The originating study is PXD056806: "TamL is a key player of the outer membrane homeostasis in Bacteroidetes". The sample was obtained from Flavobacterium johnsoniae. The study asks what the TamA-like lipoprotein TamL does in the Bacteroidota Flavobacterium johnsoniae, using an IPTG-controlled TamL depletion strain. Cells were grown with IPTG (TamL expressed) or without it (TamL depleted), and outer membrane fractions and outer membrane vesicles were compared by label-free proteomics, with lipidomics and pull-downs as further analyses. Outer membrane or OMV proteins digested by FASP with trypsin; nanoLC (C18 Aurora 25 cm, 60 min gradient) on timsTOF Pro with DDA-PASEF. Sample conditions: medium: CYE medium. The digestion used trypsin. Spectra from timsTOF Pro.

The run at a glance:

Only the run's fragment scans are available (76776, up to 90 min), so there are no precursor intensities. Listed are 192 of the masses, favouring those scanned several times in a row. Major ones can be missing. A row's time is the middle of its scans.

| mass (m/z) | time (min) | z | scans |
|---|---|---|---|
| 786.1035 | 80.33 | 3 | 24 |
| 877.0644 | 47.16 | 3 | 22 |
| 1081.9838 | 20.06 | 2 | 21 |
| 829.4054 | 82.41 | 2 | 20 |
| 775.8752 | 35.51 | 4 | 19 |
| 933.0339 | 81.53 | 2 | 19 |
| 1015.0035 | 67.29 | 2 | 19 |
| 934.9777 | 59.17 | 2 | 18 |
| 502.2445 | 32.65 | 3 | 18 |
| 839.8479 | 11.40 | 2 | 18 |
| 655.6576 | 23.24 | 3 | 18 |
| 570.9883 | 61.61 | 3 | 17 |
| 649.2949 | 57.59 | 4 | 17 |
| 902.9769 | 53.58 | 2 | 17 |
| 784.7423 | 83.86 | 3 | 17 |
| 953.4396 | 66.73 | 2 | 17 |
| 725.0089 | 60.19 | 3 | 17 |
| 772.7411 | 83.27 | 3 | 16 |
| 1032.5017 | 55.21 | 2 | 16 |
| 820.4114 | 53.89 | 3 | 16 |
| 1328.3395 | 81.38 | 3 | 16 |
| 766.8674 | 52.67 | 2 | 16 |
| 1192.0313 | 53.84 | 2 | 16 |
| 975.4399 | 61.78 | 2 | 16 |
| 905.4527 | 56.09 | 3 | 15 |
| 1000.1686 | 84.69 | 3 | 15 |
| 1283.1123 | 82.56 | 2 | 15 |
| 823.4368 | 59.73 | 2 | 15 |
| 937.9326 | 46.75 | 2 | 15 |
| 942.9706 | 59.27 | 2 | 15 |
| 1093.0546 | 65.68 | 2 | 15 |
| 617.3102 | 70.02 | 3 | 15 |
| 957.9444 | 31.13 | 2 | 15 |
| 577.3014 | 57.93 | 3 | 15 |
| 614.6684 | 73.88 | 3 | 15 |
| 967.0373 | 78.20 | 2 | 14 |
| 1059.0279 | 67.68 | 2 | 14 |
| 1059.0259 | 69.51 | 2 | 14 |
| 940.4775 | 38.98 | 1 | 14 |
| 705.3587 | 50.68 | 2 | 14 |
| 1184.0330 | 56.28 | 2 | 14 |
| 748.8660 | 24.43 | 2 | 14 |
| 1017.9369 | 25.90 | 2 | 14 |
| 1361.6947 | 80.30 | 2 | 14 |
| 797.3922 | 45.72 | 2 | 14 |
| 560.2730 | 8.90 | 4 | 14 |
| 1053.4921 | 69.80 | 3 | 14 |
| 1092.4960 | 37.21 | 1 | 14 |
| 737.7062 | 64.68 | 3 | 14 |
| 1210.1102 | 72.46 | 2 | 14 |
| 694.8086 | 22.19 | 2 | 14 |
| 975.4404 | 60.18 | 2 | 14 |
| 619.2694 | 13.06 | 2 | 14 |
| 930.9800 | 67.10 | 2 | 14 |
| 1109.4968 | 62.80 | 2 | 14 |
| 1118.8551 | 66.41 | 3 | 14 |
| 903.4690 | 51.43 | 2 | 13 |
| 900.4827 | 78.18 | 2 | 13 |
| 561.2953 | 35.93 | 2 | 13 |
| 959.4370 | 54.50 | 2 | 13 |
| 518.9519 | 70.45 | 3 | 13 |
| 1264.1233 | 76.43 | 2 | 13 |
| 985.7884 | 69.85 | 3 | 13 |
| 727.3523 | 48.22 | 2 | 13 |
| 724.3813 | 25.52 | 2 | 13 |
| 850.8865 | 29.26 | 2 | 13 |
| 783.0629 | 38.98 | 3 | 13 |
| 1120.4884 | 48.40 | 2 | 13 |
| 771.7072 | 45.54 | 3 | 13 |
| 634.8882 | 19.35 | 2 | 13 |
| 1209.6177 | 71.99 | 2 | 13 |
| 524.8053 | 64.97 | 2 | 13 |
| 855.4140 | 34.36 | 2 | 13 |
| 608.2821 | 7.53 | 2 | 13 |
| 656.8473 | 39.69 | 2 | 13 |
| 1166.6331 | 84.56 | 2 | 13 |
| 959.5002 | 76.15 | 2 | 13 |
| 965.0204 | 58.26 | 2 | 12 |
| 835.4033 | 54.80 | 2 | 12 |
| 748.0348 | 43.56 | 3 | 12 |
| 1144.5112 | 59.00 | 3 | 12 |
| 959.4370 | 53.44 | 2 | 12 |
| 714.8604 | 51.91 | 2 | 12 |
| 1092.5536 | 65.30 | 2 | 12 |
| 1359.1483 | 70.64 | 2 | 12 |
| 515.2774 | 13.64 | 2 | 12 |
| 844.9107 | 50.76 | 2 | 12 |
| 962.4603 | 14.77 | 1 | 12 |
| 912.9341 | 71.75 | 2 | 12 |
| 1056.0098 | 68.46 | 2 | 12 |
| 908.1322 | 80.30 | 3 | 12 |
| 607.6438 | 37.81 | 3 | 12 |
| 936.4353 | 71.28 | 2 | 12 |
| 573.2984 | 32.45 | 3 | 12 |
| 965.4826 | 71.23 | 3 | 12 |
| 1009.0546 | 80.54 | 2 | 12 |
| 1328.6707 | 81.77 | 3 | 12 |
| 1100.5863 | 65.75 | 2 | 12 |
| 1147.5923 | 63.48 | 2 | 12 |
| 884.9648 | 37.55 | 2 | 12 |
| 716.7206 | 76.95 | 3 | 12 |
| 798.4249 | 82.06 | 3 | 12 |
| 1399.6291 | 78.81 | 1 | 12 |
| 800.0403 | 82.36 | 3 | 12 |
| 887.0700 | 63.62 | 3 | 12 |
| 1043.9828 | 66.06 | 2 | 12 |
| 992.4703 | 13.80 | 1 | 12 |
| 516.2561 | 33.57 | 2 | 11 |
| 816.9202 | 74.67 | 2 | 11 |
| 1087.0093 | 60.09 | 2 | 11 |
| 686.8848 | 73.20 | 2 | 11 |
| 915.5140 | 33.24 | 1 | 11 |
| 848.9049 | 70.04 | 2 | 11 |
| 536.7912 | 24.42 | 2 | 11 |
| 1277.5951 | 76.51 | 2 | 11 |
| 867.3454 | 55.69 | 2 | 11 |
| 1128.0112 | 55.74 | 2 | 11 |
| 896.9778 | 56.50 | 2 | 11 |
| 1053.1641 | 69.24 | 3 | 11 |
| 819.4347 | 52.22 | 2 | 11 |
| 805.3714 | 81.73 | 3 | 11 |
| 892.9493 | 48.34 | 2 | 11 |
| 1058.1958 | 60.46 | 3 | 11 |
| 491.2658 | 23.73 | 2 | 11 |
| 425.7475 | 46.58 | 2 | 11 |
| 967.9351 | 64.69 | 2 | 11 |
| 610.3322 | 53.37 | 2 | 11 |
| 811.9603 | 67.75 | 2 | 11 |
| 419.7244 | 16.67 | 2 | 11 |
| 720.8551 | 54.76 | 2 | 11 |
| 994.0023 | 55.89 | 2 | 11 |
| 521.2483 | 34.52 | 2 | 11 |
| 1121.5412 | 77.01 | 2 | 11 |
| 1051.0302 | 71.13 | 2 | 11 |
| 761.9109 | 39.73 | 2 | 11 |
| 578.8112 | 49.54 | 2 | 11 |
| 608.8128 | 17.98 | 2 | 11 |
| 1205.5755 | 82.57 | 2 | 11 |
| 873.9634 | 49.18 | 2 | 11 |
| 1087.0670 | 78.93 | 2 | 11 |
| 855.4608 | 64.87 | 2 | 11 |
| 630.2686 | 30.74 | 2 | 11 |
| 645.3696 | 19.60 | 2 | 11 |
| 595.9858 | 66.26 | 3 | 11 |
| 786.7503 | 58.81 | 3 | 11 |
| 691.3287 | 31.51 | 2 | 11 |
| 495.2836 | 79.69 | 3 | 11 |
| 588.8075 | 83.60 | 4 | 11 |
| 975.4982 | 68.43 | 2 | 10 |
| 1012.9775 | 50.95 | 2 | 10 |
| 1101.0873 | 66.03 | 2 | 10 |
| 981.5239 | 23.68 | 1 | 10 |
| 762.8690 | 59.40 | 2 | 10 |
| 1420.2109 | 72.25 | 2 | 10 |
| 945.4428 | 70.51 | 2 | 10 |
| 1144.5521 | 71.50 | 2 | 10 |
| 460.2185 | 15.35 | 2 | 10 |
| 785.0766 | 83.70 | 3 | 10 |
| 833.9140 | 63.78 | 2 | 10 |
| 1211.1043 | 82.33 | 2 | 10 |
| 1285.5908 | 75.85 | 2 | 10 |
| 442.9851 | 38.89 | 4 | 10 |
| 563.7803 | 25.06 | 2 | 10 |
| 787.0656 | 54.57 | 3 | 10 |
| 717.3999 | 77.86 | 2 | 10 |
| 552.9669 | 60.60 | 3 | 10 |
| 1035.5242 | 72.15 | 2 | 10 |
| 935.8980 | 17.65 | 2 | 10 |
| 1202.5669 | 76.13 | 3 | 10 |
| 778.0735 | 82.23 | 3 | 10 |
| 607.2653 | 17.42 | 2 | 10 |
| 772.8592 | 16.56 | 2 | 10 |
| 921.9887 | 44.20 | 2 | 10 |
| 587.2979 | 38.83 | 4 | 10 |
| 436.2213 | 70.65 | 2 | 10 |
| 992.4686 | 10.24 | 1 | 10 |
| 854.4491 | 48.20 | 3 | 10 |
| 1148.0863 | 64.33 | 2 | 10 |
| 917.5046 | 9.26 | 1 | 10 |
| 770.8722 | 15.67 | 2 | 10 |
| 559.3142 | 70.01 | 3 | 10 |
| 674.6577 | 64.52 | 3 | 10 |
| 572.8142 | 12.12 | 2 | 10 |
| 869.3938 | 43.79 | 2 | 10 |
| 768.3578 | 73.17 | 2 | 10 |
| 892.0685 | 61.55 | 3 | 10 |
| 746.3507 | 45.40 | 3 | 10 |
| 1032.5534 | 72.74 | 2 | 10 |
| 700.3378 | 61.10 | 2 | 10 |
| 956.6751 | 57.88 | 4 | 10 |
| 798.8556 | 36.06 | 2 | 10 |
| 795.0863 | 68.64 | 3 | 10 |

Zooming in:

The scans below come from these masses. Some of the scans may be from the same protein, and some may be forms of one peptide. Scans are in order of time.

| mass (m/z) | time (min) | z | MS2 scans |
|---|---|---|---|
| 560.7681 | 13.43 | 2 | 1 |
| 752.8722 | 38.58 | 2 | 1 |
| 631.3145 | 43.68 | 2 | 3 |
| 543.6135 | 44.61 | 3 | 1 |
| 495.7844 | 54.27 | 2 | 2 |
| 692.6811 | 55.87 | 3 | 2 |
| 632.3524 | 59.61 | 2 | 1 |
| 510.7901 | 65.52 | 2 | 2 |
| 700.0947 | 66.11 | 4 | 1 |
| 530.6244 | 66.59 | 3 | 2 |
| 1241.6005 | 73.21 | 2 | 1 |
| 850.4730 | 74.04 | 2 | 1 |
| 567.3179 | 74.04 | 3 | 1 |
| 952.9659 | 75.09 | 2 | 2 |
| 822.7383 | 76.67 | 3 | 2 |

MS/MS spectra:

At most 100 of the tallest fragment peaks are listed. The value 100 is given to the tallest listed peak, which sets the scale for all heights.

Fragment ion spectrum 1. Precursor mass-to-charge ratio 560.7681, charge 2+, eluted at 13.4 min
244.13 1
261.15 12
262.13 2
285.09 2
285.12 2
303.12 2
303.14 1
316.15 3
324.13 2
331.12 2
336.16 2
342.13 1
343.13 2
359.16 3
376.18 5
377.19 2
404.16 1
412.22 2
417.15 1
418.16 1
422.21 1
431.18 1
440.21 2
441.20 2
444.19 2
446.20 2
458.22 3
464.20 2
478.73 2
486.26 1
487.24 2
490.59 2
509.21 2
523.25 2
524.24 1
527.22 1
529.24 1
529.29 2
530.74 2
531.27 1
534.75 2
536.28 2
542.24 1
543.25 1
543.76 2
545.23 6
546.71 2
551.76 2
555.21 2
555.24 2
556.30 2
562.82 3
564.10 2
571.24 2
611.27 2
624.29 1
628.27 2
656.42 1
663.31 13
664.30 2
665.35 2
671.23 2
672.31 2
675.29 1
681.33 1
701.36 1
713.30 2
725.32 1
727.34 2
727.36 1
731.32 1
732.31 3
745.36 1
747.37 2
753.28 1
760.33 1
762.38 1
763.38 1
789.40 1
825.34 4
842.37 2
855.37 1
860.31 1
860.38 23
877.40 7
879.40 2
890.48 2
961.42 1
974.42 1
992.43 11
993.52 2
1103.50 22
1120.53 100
Rank 1: KDDVTWDNK
ID confidence: 0.99
From: DUF3078 domain-containing protein (SAMN05444388_101769, A0A1M5HAW1)
Peaks accounted for:
- b2, 244.13
- y2, 261.15
- internal DVT, 316.15
- b3-NH3, 342.13
- b3, 359.16
- y3, 376.18
- internal DDVT, 431.18
- b4-H2O, 440.21
- b4-NH3, 441.20
- b4, 458.22
- b5-NH3, 542.24
- y4-NH3, 545.23
- parent-H2O++, 551.76
- y5, 663.31
- b6-H2O, 727.34
- b6, 745.36
- y6, 762.38
- b7-H2O, 842.37
- b7, 860.38
- y7, 877.40
- b8, 974.42
- y8, 992.43
- parent, 1120.53

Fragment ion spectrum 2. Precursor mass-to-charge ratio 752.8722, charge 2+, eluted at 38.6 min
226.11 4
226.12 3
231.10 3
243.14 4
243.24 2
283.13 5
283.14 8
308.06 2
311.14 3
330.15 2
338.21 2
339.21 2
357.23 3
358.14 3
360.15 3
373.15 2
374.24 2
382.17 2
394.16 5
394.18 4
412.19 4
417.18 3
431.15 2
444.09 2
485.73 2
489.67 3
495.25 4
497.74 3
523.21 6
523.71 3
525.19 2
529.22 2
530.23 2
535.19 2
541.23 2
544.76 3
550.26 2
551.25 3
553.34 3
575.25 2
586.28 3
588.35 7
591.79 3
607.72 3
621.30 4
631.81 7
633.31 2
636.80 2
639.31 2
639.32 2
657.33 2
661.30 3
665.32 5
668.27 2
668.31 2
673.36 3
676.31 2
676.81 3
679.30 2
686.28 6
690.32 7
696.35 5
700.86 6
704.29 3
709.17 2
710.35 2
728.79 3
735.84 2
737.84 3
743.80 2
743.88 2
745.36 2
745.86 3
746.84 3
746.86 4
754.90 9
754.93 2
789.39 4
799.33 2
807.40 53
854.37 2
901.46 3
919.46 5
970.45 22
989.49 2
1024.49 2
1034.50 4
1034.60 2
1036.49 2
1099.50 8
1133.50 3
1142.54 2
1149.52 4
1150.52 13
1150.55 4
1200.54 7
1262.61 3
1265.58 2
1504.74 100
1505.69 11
Rank 1: NKLN[Deamidated]DAEMVLSNR
ID confidence: 0.50
From: DUF4266 domain-containing protein (SAMN05444388_1259, A0A1M5W903), if the peptide is right
Peaks accounted for:
- b3-H2O, 338.21
- b3-NH3, 339.21
- b5, 586.28
- y5, 588.35
- y11++, 631.81
- b6-H2O, 639.31
- b6, 657.33
- parent-H2O++, 743.88
- y8-H2O, 901.46
- y8, 919.46
- y9, 1034.50
- y10, 1149.52
- y11, 1262.61
- parent, 1504.74

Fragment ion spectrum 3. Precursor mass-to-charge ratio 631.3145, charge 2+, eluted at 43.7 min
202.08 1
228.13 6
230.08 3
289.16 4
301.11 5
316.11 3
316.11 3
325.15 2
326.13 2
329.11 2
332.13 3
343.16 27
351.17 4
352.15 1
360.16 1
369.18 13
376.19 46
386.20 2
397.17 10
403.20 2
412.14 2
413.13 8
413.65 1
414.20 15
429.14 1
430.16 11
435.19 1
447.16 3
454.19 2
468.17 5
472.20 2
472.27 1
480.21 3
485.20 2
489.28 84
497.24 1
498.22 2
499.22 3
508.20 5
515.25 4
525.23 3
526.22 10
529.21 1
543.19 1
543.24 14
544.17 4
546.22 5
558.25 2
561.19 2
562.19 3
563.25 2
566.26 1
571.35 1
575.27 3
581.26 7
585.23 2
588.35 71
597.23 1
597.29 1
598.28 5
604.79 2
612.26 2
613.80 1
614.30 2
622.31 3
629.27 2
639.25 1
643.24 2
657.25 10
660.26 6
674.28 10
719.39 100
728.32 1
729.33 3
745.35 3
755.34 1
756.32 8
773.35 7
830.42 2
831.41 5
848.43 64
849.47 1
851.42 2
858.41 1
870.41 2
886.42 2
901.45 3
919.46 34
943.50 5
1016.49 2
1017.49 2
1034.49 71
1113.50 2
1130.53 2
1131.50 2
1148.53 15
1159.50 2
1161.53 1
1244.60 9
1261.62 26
Rank 1: LNDAEMVLSNR
ID confidence: 0.99
From: DUF4266 domain-containing protein (SAMN05444388_1259, A0A1M5W903)
Peaks accounted for:
- b2, 228.13
- internal ND, 230.08
- y2, 289.16
- internal NDA, 301.11
- internal DAE, 316.11
- b3-H2O, 325.15
- b3-NH3, 326.13
- internal AEM, 332.13
- b3, 343.16
- internal EMV, 360.16
- y3, 376.19
- a4, 386.20
- b4-NH3, 397.17
- b4, 414.20
- internal NDAE, 430.16
- y4, 489.28
- a5, 515.25
- b5-H2O, 525.23
- b5-NH3, 526.22
- b5, 543.24
- y10-NH3++, 566.26
- y5, 588.35
- parent-H2O++, 622.31
- b6-NH3, 657.25
- b6, 674.28
- y6, 719.39
- a7, 745.35
- b7-H2O, 755.34
- b7-NH3, 756.32
- b7, 773.35
- y7-H2O, 830.42
- y7-NH3, 831.41
- y7, 848.43
- b8, 886.42
- y8-H2O, 901.45
- y8, 919.46
- y9-H2O, 1016.49
- y9-H2O iso1, 1017.49
- y9, 1034.49
- y10-H2O, 1130.53
- y10-NH3, 1131.50
- y10, 1148.53
- parent, 1261.62

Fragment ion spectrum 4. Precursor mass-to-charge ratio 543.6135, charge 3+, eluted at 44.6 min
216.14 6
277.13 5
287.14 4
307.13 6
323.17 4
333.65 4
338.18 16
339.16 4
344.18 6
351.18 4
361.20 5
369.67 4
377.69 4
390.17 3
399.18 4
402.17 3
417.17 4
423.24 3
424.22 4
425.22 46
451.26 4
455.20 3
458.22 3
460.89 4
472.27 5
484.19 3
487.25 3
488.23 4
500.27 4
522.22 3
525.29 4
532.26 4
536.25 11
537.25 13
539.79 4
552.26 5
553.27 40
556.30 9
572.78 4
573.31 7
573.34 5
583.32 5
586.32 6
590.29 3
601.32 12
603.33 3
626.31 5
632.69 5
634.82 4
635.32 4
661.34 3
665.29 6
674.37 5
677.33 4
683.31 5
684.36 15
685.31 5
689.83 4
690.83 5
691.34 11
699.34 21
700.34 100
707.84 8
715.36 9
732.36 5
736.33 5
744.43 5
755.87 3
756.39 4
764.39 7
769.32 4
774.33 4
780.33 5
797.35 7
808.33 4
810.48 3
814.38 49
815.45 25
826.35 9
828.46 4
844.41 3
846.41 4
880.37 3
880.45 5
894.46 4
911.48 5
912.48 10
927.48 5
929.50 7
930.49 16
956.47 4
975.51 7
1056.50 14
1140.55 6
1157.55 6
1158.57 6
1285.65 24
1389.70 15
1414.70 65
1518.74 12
Rank 1: TIEKTELNFQSYR
ID confidence: 0.99
From: DUF4266 domain-containing protein (SAMN05444388_1259, A0A1M5W903)
Peaks accounted for:
- y2, 338.18
- b3, 344.18
- internal NFQ, 390.17
- y6-NH3++, 399.18
- y3, 425.22
- b4, 472.27
- internal EKTE, 488.23
- y4-NH3, 536.25
- y4, 553.27
- b5-NH3, 556.30
- b5, 573.34
- y10-NH3++, 634.82
- y10-NH3++ iso1, 635.32
- y5-NH3, 683.31
- b6-H2O, 684.36
- y11-NH3++, 699.34
- y5, 700.34
- y11++, 707.84
- y12-NH3++, 755.87
- y12++, 764.39
- y6-NH3, 797.35
- y6, 814.38
- b7, 815.45
- b8-H2O, 911.48
- b8-NH3, 912.48
- y7, 927.48
- b8, 929.50
- y8, 1056.50
- y9-NH3, 1140.55
- y9, 1157.55
- y10, 1285.65
- y11, 1414.70

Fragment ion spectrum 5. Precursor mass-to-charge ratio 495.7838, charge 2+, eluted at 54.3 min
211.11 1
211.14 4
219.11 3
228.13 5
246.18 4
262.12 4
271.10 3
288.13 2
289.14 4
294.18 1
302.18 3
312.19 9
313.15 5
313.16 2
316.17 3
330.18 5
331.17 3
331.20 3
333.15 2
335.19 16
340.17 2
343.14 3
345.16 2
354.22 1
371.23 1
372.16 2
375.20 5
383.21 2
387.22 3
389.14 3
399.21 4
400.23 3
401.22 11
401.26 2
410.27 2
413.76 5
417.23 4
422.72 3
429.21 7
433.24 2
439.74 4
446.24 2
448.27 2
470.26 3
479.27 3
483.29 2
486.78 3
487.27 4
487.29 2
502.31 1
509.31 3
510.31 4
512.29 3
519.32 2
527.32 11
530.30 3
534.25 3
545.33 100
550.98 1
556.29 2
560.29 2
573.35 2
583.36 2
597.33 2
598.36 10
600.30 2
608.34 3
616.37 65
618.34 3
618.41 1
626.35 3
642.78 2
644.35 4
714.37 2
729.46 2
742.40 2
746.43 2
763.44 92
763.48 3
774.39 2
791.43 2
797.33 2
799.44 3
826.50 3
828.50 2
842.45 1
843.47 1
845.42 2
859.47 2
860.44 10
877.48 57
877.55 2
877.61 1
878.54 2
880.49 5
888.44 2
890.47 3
Rank 1: INFAPLTSK
ID confidence: 0.99
From: DUF3078 domain-containing protein (SAMN05444388_101769, A0A1M5HAW1)
Peaks accounted for:
- b2-NH3, 211.11
- internal FA, 219.11
- b2, 228.13
- internal NF, 262.12
- internal PLT-H2O, 294.18
- internal PLT, 312.19
- y3, 335.19
- b3, 375.20
- b4-NH3, 429.21
- b4, 446.24
- y4, 448.27
- parent-H2O++, 486.78
- parent-NH3++, 487.27
- y5-H2O, 527.32
- y5, 545.33
- y6-H2O, 598.36
- y6, 616.37
- y7, 763.44
- y8-H2O, 859.47
- y8-NH3, 860.44
- y8, 877.48

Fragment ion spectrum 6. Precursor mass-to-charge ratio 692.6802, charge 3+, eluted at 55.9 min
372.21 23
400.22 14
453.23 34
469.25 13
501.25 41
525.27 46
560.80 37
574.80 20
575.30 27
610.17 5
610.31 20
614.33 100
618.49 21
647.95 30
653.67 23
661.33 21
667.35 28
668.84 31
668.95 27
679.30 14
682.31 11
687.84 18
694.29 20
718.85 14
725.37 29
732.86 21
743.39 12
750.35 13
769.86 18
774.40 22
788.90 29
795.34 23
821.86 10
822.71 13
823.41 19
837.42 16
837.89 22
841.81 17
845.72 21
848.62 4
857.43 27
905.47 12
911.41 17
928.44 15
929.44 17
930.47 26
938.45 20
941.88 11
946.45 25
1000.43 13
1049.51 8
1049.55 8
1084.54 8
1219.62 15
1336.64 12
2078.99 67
Rank 1: IAAFHHDLSGVADQLNPDR
ID confidence: 0.99
From: Secretion system C-terminal sorting domain-containing protein (Fjoh_2150, A5FHZ4)
Peaks accounted for:
- b8++, 453.23
- y4, 501.25
- b10++, 525.27
- b11++, 574.80
- b11++ iso1, 575.30
- b12++, 610.31
- y5, 614.33
- y6-NH3, 725.37
- y15++, 837.42
- y7, 857.43
- b8, 905.47
- y8-NH3, 911.41
- y8, 928.44
- y8 iso1, 929.44
- y17++, 946.45
- b10, 1049.51
- y10, 1084.54
- b12, 1219.62

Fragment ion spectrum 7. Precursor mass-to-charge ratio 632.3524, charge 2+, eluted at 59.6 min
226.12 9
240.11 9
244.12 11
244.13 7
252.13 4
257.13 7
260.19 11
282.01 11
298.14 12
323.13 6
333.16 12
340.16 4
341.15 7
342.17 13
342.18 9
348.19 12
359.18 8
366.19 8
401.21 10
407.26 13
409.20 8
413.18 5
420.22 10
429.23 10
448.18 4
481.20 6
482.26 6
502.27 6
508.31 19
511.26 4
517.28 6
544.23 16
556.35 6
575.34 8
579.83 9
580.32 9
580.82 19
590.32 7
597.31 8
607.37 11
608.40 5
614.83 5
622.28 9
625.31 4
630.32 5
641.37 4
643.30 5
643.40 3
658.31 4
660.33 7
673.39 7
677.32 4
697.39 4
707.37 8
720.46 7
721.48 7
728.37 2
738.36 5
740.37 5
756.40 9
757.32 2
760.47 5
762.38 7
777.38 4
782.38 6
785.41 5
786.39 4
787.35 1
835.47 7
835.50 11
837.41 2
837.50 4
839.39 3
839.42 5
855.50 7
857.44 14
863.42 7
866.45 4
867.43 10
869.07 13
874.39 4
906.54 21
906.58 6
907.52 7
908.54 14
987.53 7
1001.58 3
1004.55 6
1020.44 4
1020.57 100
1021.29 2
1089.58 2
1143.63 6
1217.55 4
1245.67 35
Rank 1: DKNADIVTFLK
ID confidence: 0.99
From: Cytochrome c (SAMN05444388_108134, A0A1M5RGK7)
Peaks accounted for:
- b2-H2O, 226.12
- b2, 244.13
- b3-H2O, 340.16
- b3-NH3, 341.15
- internal VTF, 348.19
- y3, 407.26
- b8-H2O++, 420.22
- b8++, 429.23
- y9-NH3++, 502.27
- y4, 508.31
- b5, 544.23
- y5, 607.37
- y6, 720.46
- b7, 756.40
- y7, 835.50
- b8-H2O, 839.42
- b8, 857.44
- y8, 906.54
- y9, 1020.57

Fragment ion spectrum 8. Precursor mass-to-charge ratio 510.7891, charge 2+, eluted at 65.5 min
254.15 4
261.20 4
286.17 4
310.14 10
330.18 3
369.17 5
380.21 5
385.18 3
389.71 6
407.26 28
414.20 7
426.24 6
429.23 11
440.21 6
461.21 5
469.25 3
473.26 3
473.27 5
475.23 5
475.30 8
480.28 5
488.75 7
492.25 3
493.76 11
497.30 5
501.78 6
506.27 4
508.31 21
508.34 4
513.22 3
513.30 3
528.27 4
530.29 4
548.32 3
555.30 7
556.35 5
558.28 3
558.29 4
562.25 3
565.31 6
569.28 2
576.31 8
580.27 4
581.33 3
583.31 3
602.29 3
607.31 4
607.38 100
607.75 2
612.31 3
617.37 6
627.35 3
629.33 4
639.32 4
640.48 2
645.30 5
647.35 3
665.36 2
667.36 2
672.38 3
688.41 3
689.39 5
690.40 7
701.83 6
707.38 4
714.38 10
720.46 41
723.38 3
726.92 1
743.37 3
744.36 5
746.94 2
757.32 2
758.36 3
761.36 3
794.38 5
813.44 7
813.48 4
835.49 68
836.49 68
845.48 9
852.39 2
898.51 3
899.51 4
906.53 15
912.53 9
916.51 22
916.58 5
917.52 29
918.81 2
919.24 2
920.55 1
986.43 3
Against scan 7, this peptide measures about 243.13 Da lighter. The peaks in common include scan 7's y3, y4, y5, y6, y7 and y8.
Rank 1: NADIVTFLK
ID confidence: 0.99
From: Cytochrome c (SAMN05444388_108134, A0A1M5RGK7)
Peaks accounted for:
- y3, 407.26
- b4, 414.20
- internal DIVT, 429.23
- parent-H2O++, 501.78
- y4, 508.31
- y5, 607.38
- y6, 720.46
- b7-H2O, 743.37
- b7-NH3, 744.36
- y7, 835.49
- y7 iso1, 836.49
- y8, 906.53

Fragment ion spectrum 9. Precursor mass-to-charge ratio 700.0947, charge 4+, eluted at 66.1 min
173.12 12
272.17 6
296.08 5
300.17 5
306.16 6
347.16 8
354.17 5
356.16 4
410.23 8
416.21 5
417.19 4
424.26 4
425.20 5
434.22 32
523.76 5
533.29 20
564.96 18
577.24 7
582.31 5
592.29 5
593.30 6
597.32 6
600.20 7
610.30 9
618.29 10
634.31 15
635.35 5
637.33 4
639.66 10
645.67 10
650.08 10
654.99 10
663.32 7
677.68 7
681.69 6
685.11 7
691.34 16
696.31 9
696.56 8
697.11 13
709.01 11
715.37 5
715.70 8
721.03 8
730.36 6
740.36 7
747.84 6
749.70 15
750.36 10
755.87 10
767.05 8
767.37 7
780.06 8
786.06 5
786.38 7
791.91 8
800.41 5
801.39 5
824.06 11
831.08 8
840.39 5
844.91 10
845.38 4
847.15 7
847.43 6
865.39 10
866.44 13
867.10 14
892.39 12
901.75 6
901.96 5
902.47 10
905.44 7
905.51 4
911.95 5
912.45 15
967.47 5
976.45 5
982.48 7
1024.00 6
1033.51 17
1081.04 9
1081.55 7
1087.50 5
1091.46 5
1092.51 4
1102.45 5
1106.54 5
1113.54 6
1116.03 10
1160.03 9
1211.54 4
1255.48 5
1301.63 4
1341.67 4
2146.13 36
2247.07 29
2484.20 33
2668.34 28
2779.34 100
Rank 1: EALEGHPELELTHIHLNDDTVAGMR
ID confidence: 0.90
From: Carbamoyl phosphate synthase small chain (carA, A0A1M5L6Y3)
Peaks accounted for:
- y2, 306.16
- y4-H2O, 416.21
- y4-NH3, 417.19
- b4-H2O, 425.20
- y4, 434.22
- y5, 533.29
- y15+++, 564.96
- y17+++, 645.67
- y23++++, 650.08
- y19+++, 721.03
- b15-H2O++, 844.91
- b8-H2O, 845.38
- y23+++, 866.44
- y18-NH3++, 1024.00
- y19++, 1081.04
- b10-H2O, 1087.50
- y11-NH3, 1211.54
- b12-H2O, 1301.63
- y12, 1341.67
- b20-H2O, 2247.07
- y22, 2484.20
- y24, 2668.34

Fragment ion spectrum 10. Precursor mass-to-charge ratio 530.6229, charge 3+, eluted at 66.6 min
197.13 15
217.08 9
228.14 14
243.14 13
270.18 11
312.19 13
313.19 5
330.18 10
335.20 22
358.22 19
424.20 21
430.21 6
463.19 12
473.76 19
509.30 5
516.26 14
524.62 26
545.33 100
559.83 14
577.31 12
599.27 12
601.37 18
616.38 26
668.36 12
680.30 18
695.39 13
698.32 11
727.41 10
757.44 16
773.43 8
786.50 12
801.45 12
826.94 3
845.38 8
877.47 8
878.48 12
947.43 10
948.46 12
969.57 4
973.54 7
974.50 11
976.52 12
Against scan 5, the neutral mass is about 599.29 Da heavier. The peaks in common include that scan's y5, y6 and y8. Shifted by that mass: scan 5's b3 to 974.50 (b8 here).
Rank 1: DENLKINFAPLTSK
ID confidence: 0.90
From: DUF3078 domain-containing protein (SAMN05444388_101769, A0A1M5HAW1)
Peaks accounted for:
- internal PLT, 312.19
- internal NFAP, 430.21
- parent-H2O+++, 524.62
- y5, 545.33
- y10++, 559.83
- y6, 616.38
- y8, 877.47
- y9-NH3, 973.54
- b8, 974.50

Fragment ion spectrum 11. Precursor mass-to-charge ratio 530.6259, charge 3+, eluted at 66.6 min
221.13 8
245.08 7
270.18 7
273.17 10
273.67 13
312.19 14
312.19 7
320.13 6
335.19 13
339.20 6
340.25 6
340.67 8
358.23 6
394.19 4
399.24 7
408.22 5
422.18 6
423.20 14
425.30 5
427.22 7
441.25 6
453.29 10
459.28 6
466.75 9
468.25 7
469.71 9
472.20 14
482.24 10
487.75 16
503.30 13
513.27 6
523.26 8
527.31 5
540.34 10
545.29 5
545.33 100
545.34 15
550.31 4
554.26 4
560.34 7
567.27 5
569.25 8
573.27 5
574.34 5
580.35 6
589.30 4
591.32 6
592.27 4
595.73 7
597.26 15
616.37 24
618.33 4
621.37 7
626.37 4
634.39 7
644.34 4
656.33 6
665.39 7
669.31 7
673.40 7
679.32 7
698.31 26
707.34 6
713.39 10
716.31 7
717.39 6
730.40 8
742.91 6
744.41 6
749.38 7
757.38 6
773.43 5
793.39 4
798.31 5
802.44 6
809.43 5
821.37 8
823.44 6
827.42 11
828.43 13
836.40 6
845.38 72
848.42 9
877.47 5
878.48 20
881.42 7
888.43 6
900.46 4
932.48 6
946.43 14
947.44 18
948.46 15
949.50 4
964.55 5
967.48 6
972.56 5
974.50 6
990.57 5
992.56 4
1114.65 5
Same precursor as scan 10 and at about the same time. The peaks in common include scan 10's b8, y5, y6 and y8.
Rank 1: DENLKINFAPLTSK
ID confidence: 0.99
From: DUF3078 domain-containing protein (SAMN05444388_101769, A0A1M5HAW1)
Peaks accounted for:
- b2, 245.08
- y5++, 273.17
- internal PLT, 312.19
- y3, 335.19
- b4, 472.20
- b8++, 487.75
- y5-H2O, 527.31
- y5, 545.33
- y6, 616.37
- y12++, 673.40
- b6, 713.39
- b7-H2O, 809.43
- b7, 827.42
- y8, 877.47
- y9-H2O, 972.56
- b8, 974.50
- y9, 990.57

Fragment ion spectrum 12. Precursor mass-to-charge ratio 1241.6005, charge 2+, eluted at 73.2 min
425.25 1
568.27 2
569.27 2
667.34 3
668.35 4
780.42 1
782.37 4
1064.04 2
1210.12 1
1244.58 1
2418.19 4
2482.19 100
Rank 1: GNADPIVDPSQFSVM[Oxidation]QTNFGITK
ID confidence: 0.60
From: Cytochrome c (SAMN05444388_108134, A0A1M5RGK7), if the peptide is right
Peaks accounted for:
- b6, 568.27
- b7, 667.34
- y7, 780.42
- b8, 782.37
- parent, 2482.19

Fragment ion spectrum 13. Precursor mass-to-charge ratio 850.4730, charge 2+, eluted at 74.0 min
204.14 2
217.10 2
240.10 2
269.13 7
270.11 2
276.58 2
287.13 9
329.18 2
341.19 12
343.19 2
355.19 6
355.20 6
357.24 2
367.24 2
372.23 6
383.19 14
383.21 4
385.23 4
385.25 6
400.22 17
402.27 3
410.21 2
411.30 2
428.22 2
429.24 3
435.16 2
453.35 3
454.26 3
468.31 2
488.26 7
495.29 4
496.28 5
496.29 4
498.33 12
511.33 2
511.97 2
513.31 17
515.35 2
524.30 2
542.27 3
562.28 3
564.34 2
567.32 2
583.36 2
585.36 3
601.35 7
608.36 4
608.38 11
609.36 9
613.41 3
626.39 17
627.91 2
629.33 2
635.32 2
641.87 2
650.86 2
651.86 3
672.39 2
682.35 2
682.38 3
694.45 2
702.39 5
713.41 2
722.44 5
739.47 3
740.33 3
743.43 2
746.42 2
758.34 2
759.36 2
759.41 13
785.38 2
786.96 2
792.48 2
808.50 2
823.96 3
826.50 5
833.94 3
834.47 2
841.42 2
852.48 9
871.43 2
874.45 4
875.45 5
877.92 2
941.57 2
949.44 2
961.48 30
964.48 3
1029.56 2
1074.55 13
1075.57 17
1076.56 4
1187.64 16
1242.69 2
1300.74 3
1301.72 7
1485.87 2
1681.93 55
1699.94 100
Rank 1: QSAILLLSDGTIFHGK
ID confidence: 0.99
From: Carbamoyl phosphate synthase small chain (carA, A0A1M5L6Y3)
Peaks accounted for:
- y2, 204.14
- b3-H2O, 269.13
- b3-NH3, 270.11
- b3, 287.13
- y3, 341.19
- b4-NH3, 383.19
- internal SAIL, 385.25
- b4, 400.22
- internal AILL, 411.30
- y4, 488.26
- b5-H2O, 495.29
- b5-NH3, 496.28
- b5, 513.31
- y5, 601.35
- b6-H2O, 608.38
- b6-NH3, 609.36
- b6, 626.39
- y12-H2O++, 641.87
- y12++, 650.86
- y6, 702.39
- b7-NH3, 722.44
- b7, 739.47
- y7, 759.41
- b8-H2O, 808.50
- b8, 826.50
- y8, 874.45
- y9, 961.48
- y10, 1074.55
- y11, 1187.64
- y12, 1300.74
- parent, 1699.94

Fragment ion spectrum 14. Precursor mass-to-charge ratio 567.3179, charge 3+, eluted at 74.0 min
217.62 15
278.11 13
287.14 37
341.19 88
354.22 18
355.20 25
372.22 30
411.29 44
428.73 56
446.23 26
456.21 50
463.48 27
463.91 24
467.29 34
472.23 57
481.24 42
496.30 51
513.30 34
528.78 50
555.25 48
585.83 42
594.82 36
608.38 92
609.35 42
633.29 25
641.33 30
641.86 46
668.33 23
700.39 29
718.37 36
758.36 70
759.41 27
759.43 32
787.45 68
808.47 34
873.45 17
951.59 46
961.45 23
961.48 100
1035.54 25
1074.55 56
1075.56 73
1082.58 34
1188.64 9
The same neutral mass as scan 13, in a different charge state and at about the same time. Recurring here: that scan's b3, b5, y3, y7, y9 and y10.
Rank 1: QSAILLLSDGTIFHGK
ID confidence: 0.90
From: Carbamoyl phosphate synthase small chain (carA, A0A1M5L6Y3)
Peaks accounted for:
- b3, 287.14
- y3, 341.19
- internal AILL, 411.29
- y8-H2O++, 428.73
- y9-H2O++, 472.23
- y9++, 481.24
- b5, 513.30
- y10-H2O++, 528.78
- b6-H2O, 608.38
- b6-NH3, 609.35
- y12-H2O++, 641.86
- y7, 759.41
- y9, 961.48
- y10, 1074.55
- y10 iso1, 1075.56
- b11-NH3, 1082.58

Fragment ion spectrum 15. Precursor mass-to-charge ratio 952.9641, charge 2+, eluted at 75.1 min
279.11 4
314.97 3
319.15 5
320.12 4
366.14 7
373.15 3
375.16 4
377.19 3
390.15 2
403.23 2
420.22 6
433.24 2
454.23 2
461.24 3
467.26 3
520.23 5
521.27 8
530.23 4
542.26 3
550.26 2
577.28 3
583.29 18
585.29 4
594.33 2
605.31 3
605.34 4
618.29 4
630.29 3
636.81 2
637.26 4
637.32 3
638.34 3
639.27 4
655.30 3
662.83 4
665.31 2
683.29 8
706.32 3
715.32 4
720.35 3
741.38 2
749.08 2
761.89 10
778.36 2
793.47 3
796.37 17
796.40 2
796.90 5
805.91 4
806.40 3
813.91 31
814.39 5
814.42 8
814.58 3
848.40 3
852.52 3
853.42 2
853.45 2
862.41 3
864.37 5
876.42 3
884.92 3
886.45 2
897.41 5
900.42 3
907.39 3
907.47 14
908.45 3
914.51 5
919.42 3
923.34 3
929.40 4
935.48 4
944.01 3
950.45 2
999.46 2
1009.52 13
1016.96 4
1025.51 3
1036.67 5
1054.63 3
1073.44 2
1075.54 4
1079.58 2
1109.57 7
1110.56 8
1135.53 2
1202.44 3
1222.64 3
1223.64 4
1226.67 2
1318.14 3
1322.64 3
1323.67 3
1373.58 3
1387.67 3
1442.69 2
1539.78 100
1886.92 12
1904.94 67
Rank 1: FMSPGYLTTGPGIYWSK
ID confidence: 0.99
From: DUF3078 domain-containing protein (SAMN05444388_101769, A0A1M5HAW1)
Peaks accounted for:
- b2, 279.11
- b3, 366.14
- internal MSPG, 373.15
- y3, 420.22
- y8++, 454.23
- b5, 520.23
- y4, 583.29
- b6, 683.29
- y14-NH3++, 761.89
- b7-H2O, 778.36
- b7, 796.37
- y15++, 813.91
- b8, 897.41
- y8, 907.47
- y10, 1109.57
- y11, 1222.64
- y11 iso1, 1223.64
- b13, 1322.64
- y14, 1539.78

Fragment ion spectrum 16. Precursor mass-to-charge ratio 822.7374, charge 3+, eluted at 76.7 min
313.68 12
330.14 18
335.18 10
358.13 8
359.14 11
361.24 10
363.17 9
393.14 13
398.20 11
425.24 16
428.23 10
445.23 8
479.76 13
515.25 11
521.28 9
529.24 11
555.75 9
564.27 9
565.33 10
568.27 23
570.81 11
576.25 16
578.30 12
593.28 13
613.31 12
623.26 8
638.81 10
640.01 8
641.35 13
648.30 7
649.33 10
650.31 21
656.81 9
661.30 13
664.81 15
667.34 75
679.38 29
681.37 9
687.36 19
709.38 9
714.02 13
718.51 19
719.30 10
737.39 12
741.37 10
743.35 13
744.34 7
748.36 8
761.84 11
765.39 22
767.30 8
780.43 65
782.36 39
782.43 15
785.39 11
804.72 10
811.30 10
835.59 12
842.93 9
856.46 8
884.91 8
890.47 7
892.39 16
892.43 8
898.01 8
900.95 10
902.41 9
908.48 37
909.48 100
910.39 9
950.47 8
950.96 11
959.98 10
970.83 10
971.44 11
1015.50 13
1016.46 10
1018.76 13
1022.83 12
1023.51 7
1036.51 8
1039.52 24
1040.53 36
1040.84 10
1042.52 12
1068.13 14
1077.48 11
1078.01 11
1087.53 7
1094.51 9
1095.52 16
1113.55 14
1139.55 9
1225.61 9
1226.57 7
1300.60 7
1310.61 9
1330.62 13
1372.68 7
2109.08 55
Rank 1: GNADPIVDPSQFSVMQTNFGITK
ID confidence: 0.99
From: Cytochrome c (SAMN05444388_108134, A0A1M5RGK7)
Peaks accounted for:
- y3, 361.24
- internal SQF, 363.17
- internal DPIV, 425.24
- y5, 565.33
- b6, 568.27
- y11++, 613.31
- b7-H2O, 649.33
- b7-NH3, 650.31
- b7, 667.34
- y6, 679.38
- y7, 780.43
- b8, 782.36
- y14-H2O++, 785.39
- y15++, 842.93
- y8-H2O, 890.47
- y8, 908.48
- y9, 1039.52
- b11-NH3, 1077.48
- b11, 1094.51
- y21-NH3++, 1139.55
- y11, 1225.61
- b13-H2O, 1310.61
- y12, 1372.68
- y19, 2109.08

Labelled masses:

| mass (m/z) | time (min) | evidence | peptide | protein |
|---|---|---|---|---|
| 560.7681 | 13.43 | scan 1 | KDDVTWDNK | DUF3078 domain-containing protein (A0A1M5HAW1) |
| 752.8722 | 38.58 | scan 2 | NKLN[Deamidated]DAEMVLSNR (only a guess) | DUF4266 domain-containing protein (A0A1M5W903), if the peptide is right |
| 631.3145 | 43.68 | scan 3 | LNDAEMVLSNR | DUF4266 domain-containing protein (A0A1M5W903) |
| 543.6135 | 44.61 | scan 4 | TIEKTELNFQSYR | DUF4266 domain-containing protein (A0A1M5W903) |
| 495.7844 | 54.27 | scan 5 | INFAPLTSK | DUF3078 domain-containing protein (A0A1M5HAW1) |
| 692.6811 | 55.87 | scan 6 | IAAFHHDLSGVADQLNPDR | Secretion system C-terminal sorting domain-containing protein (A5FHZ4) |
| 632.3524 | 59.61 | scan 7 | DKNADIVTFLK | Cytochrome c (A0A1M5RGK7) |
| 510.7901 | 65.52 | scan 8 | NADIVTFLK | Cytochrome c (A0A1M5RGK7) |
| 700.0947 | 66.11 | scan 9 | EALEGHPELELTHIHLNDDTVAGMR | carA |
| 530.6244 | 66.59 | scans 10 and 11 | DENLKINFAPLTSK | DUF3078 domain-containing protein (A0A1M5HAW1) |
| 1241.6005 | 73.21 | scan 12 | GNADPIVDPSQFSVM[Oxidation]QTNFGITK (uncertain) | Cytochrome c (A0A1M5RGK7), if the peptide is right |
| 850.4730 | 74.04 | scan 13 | QSAILLLSDGTIFHGK | carA |
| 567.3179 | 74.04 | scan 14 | QSAILLLSDGTIFHGK | carA |
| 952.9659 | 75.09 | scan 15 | FMSPGYLTTGPGIYWSK | DUF3078 domain-containing protein (A0A1M5HAW1) |
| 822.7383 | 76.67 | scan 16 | GNADPIVDPSQFSVMQTNFGITK | Cytochrome c (A0A1M5RGK7) |

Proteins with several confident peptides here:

- Scans 1, 5, 10, 11 and 15: 4 peptides of DUF3078 domain-containing protein (SAMN05444388_101769, A0A1M5HAW1). These scans cover residues 86-94 and 165-195 of its 316 residues.
- Scans 3 and 4: 2 peptides of DUF4266 domain-containing protein (SAMN05444388_1259, A0A1M5W903). These scans cover residues 31-54 of its 72 residues. Scan 2 may belong here too.
- Scans 7, 8 and 16: 3 peptides of Cytochrome c (SAMN05444388_108134, A0A1M5RGK7). These scans cover residues 80-113 of its 132 residues. Scan 12 may belong here too.
- Scans 9, 13 and 14: 2 peptides of Carbamoyl phosphate synthase small chain (carA, A0A1M5L6Y3). These scans cover residues 7-22 and 307-331 of its 372 residues.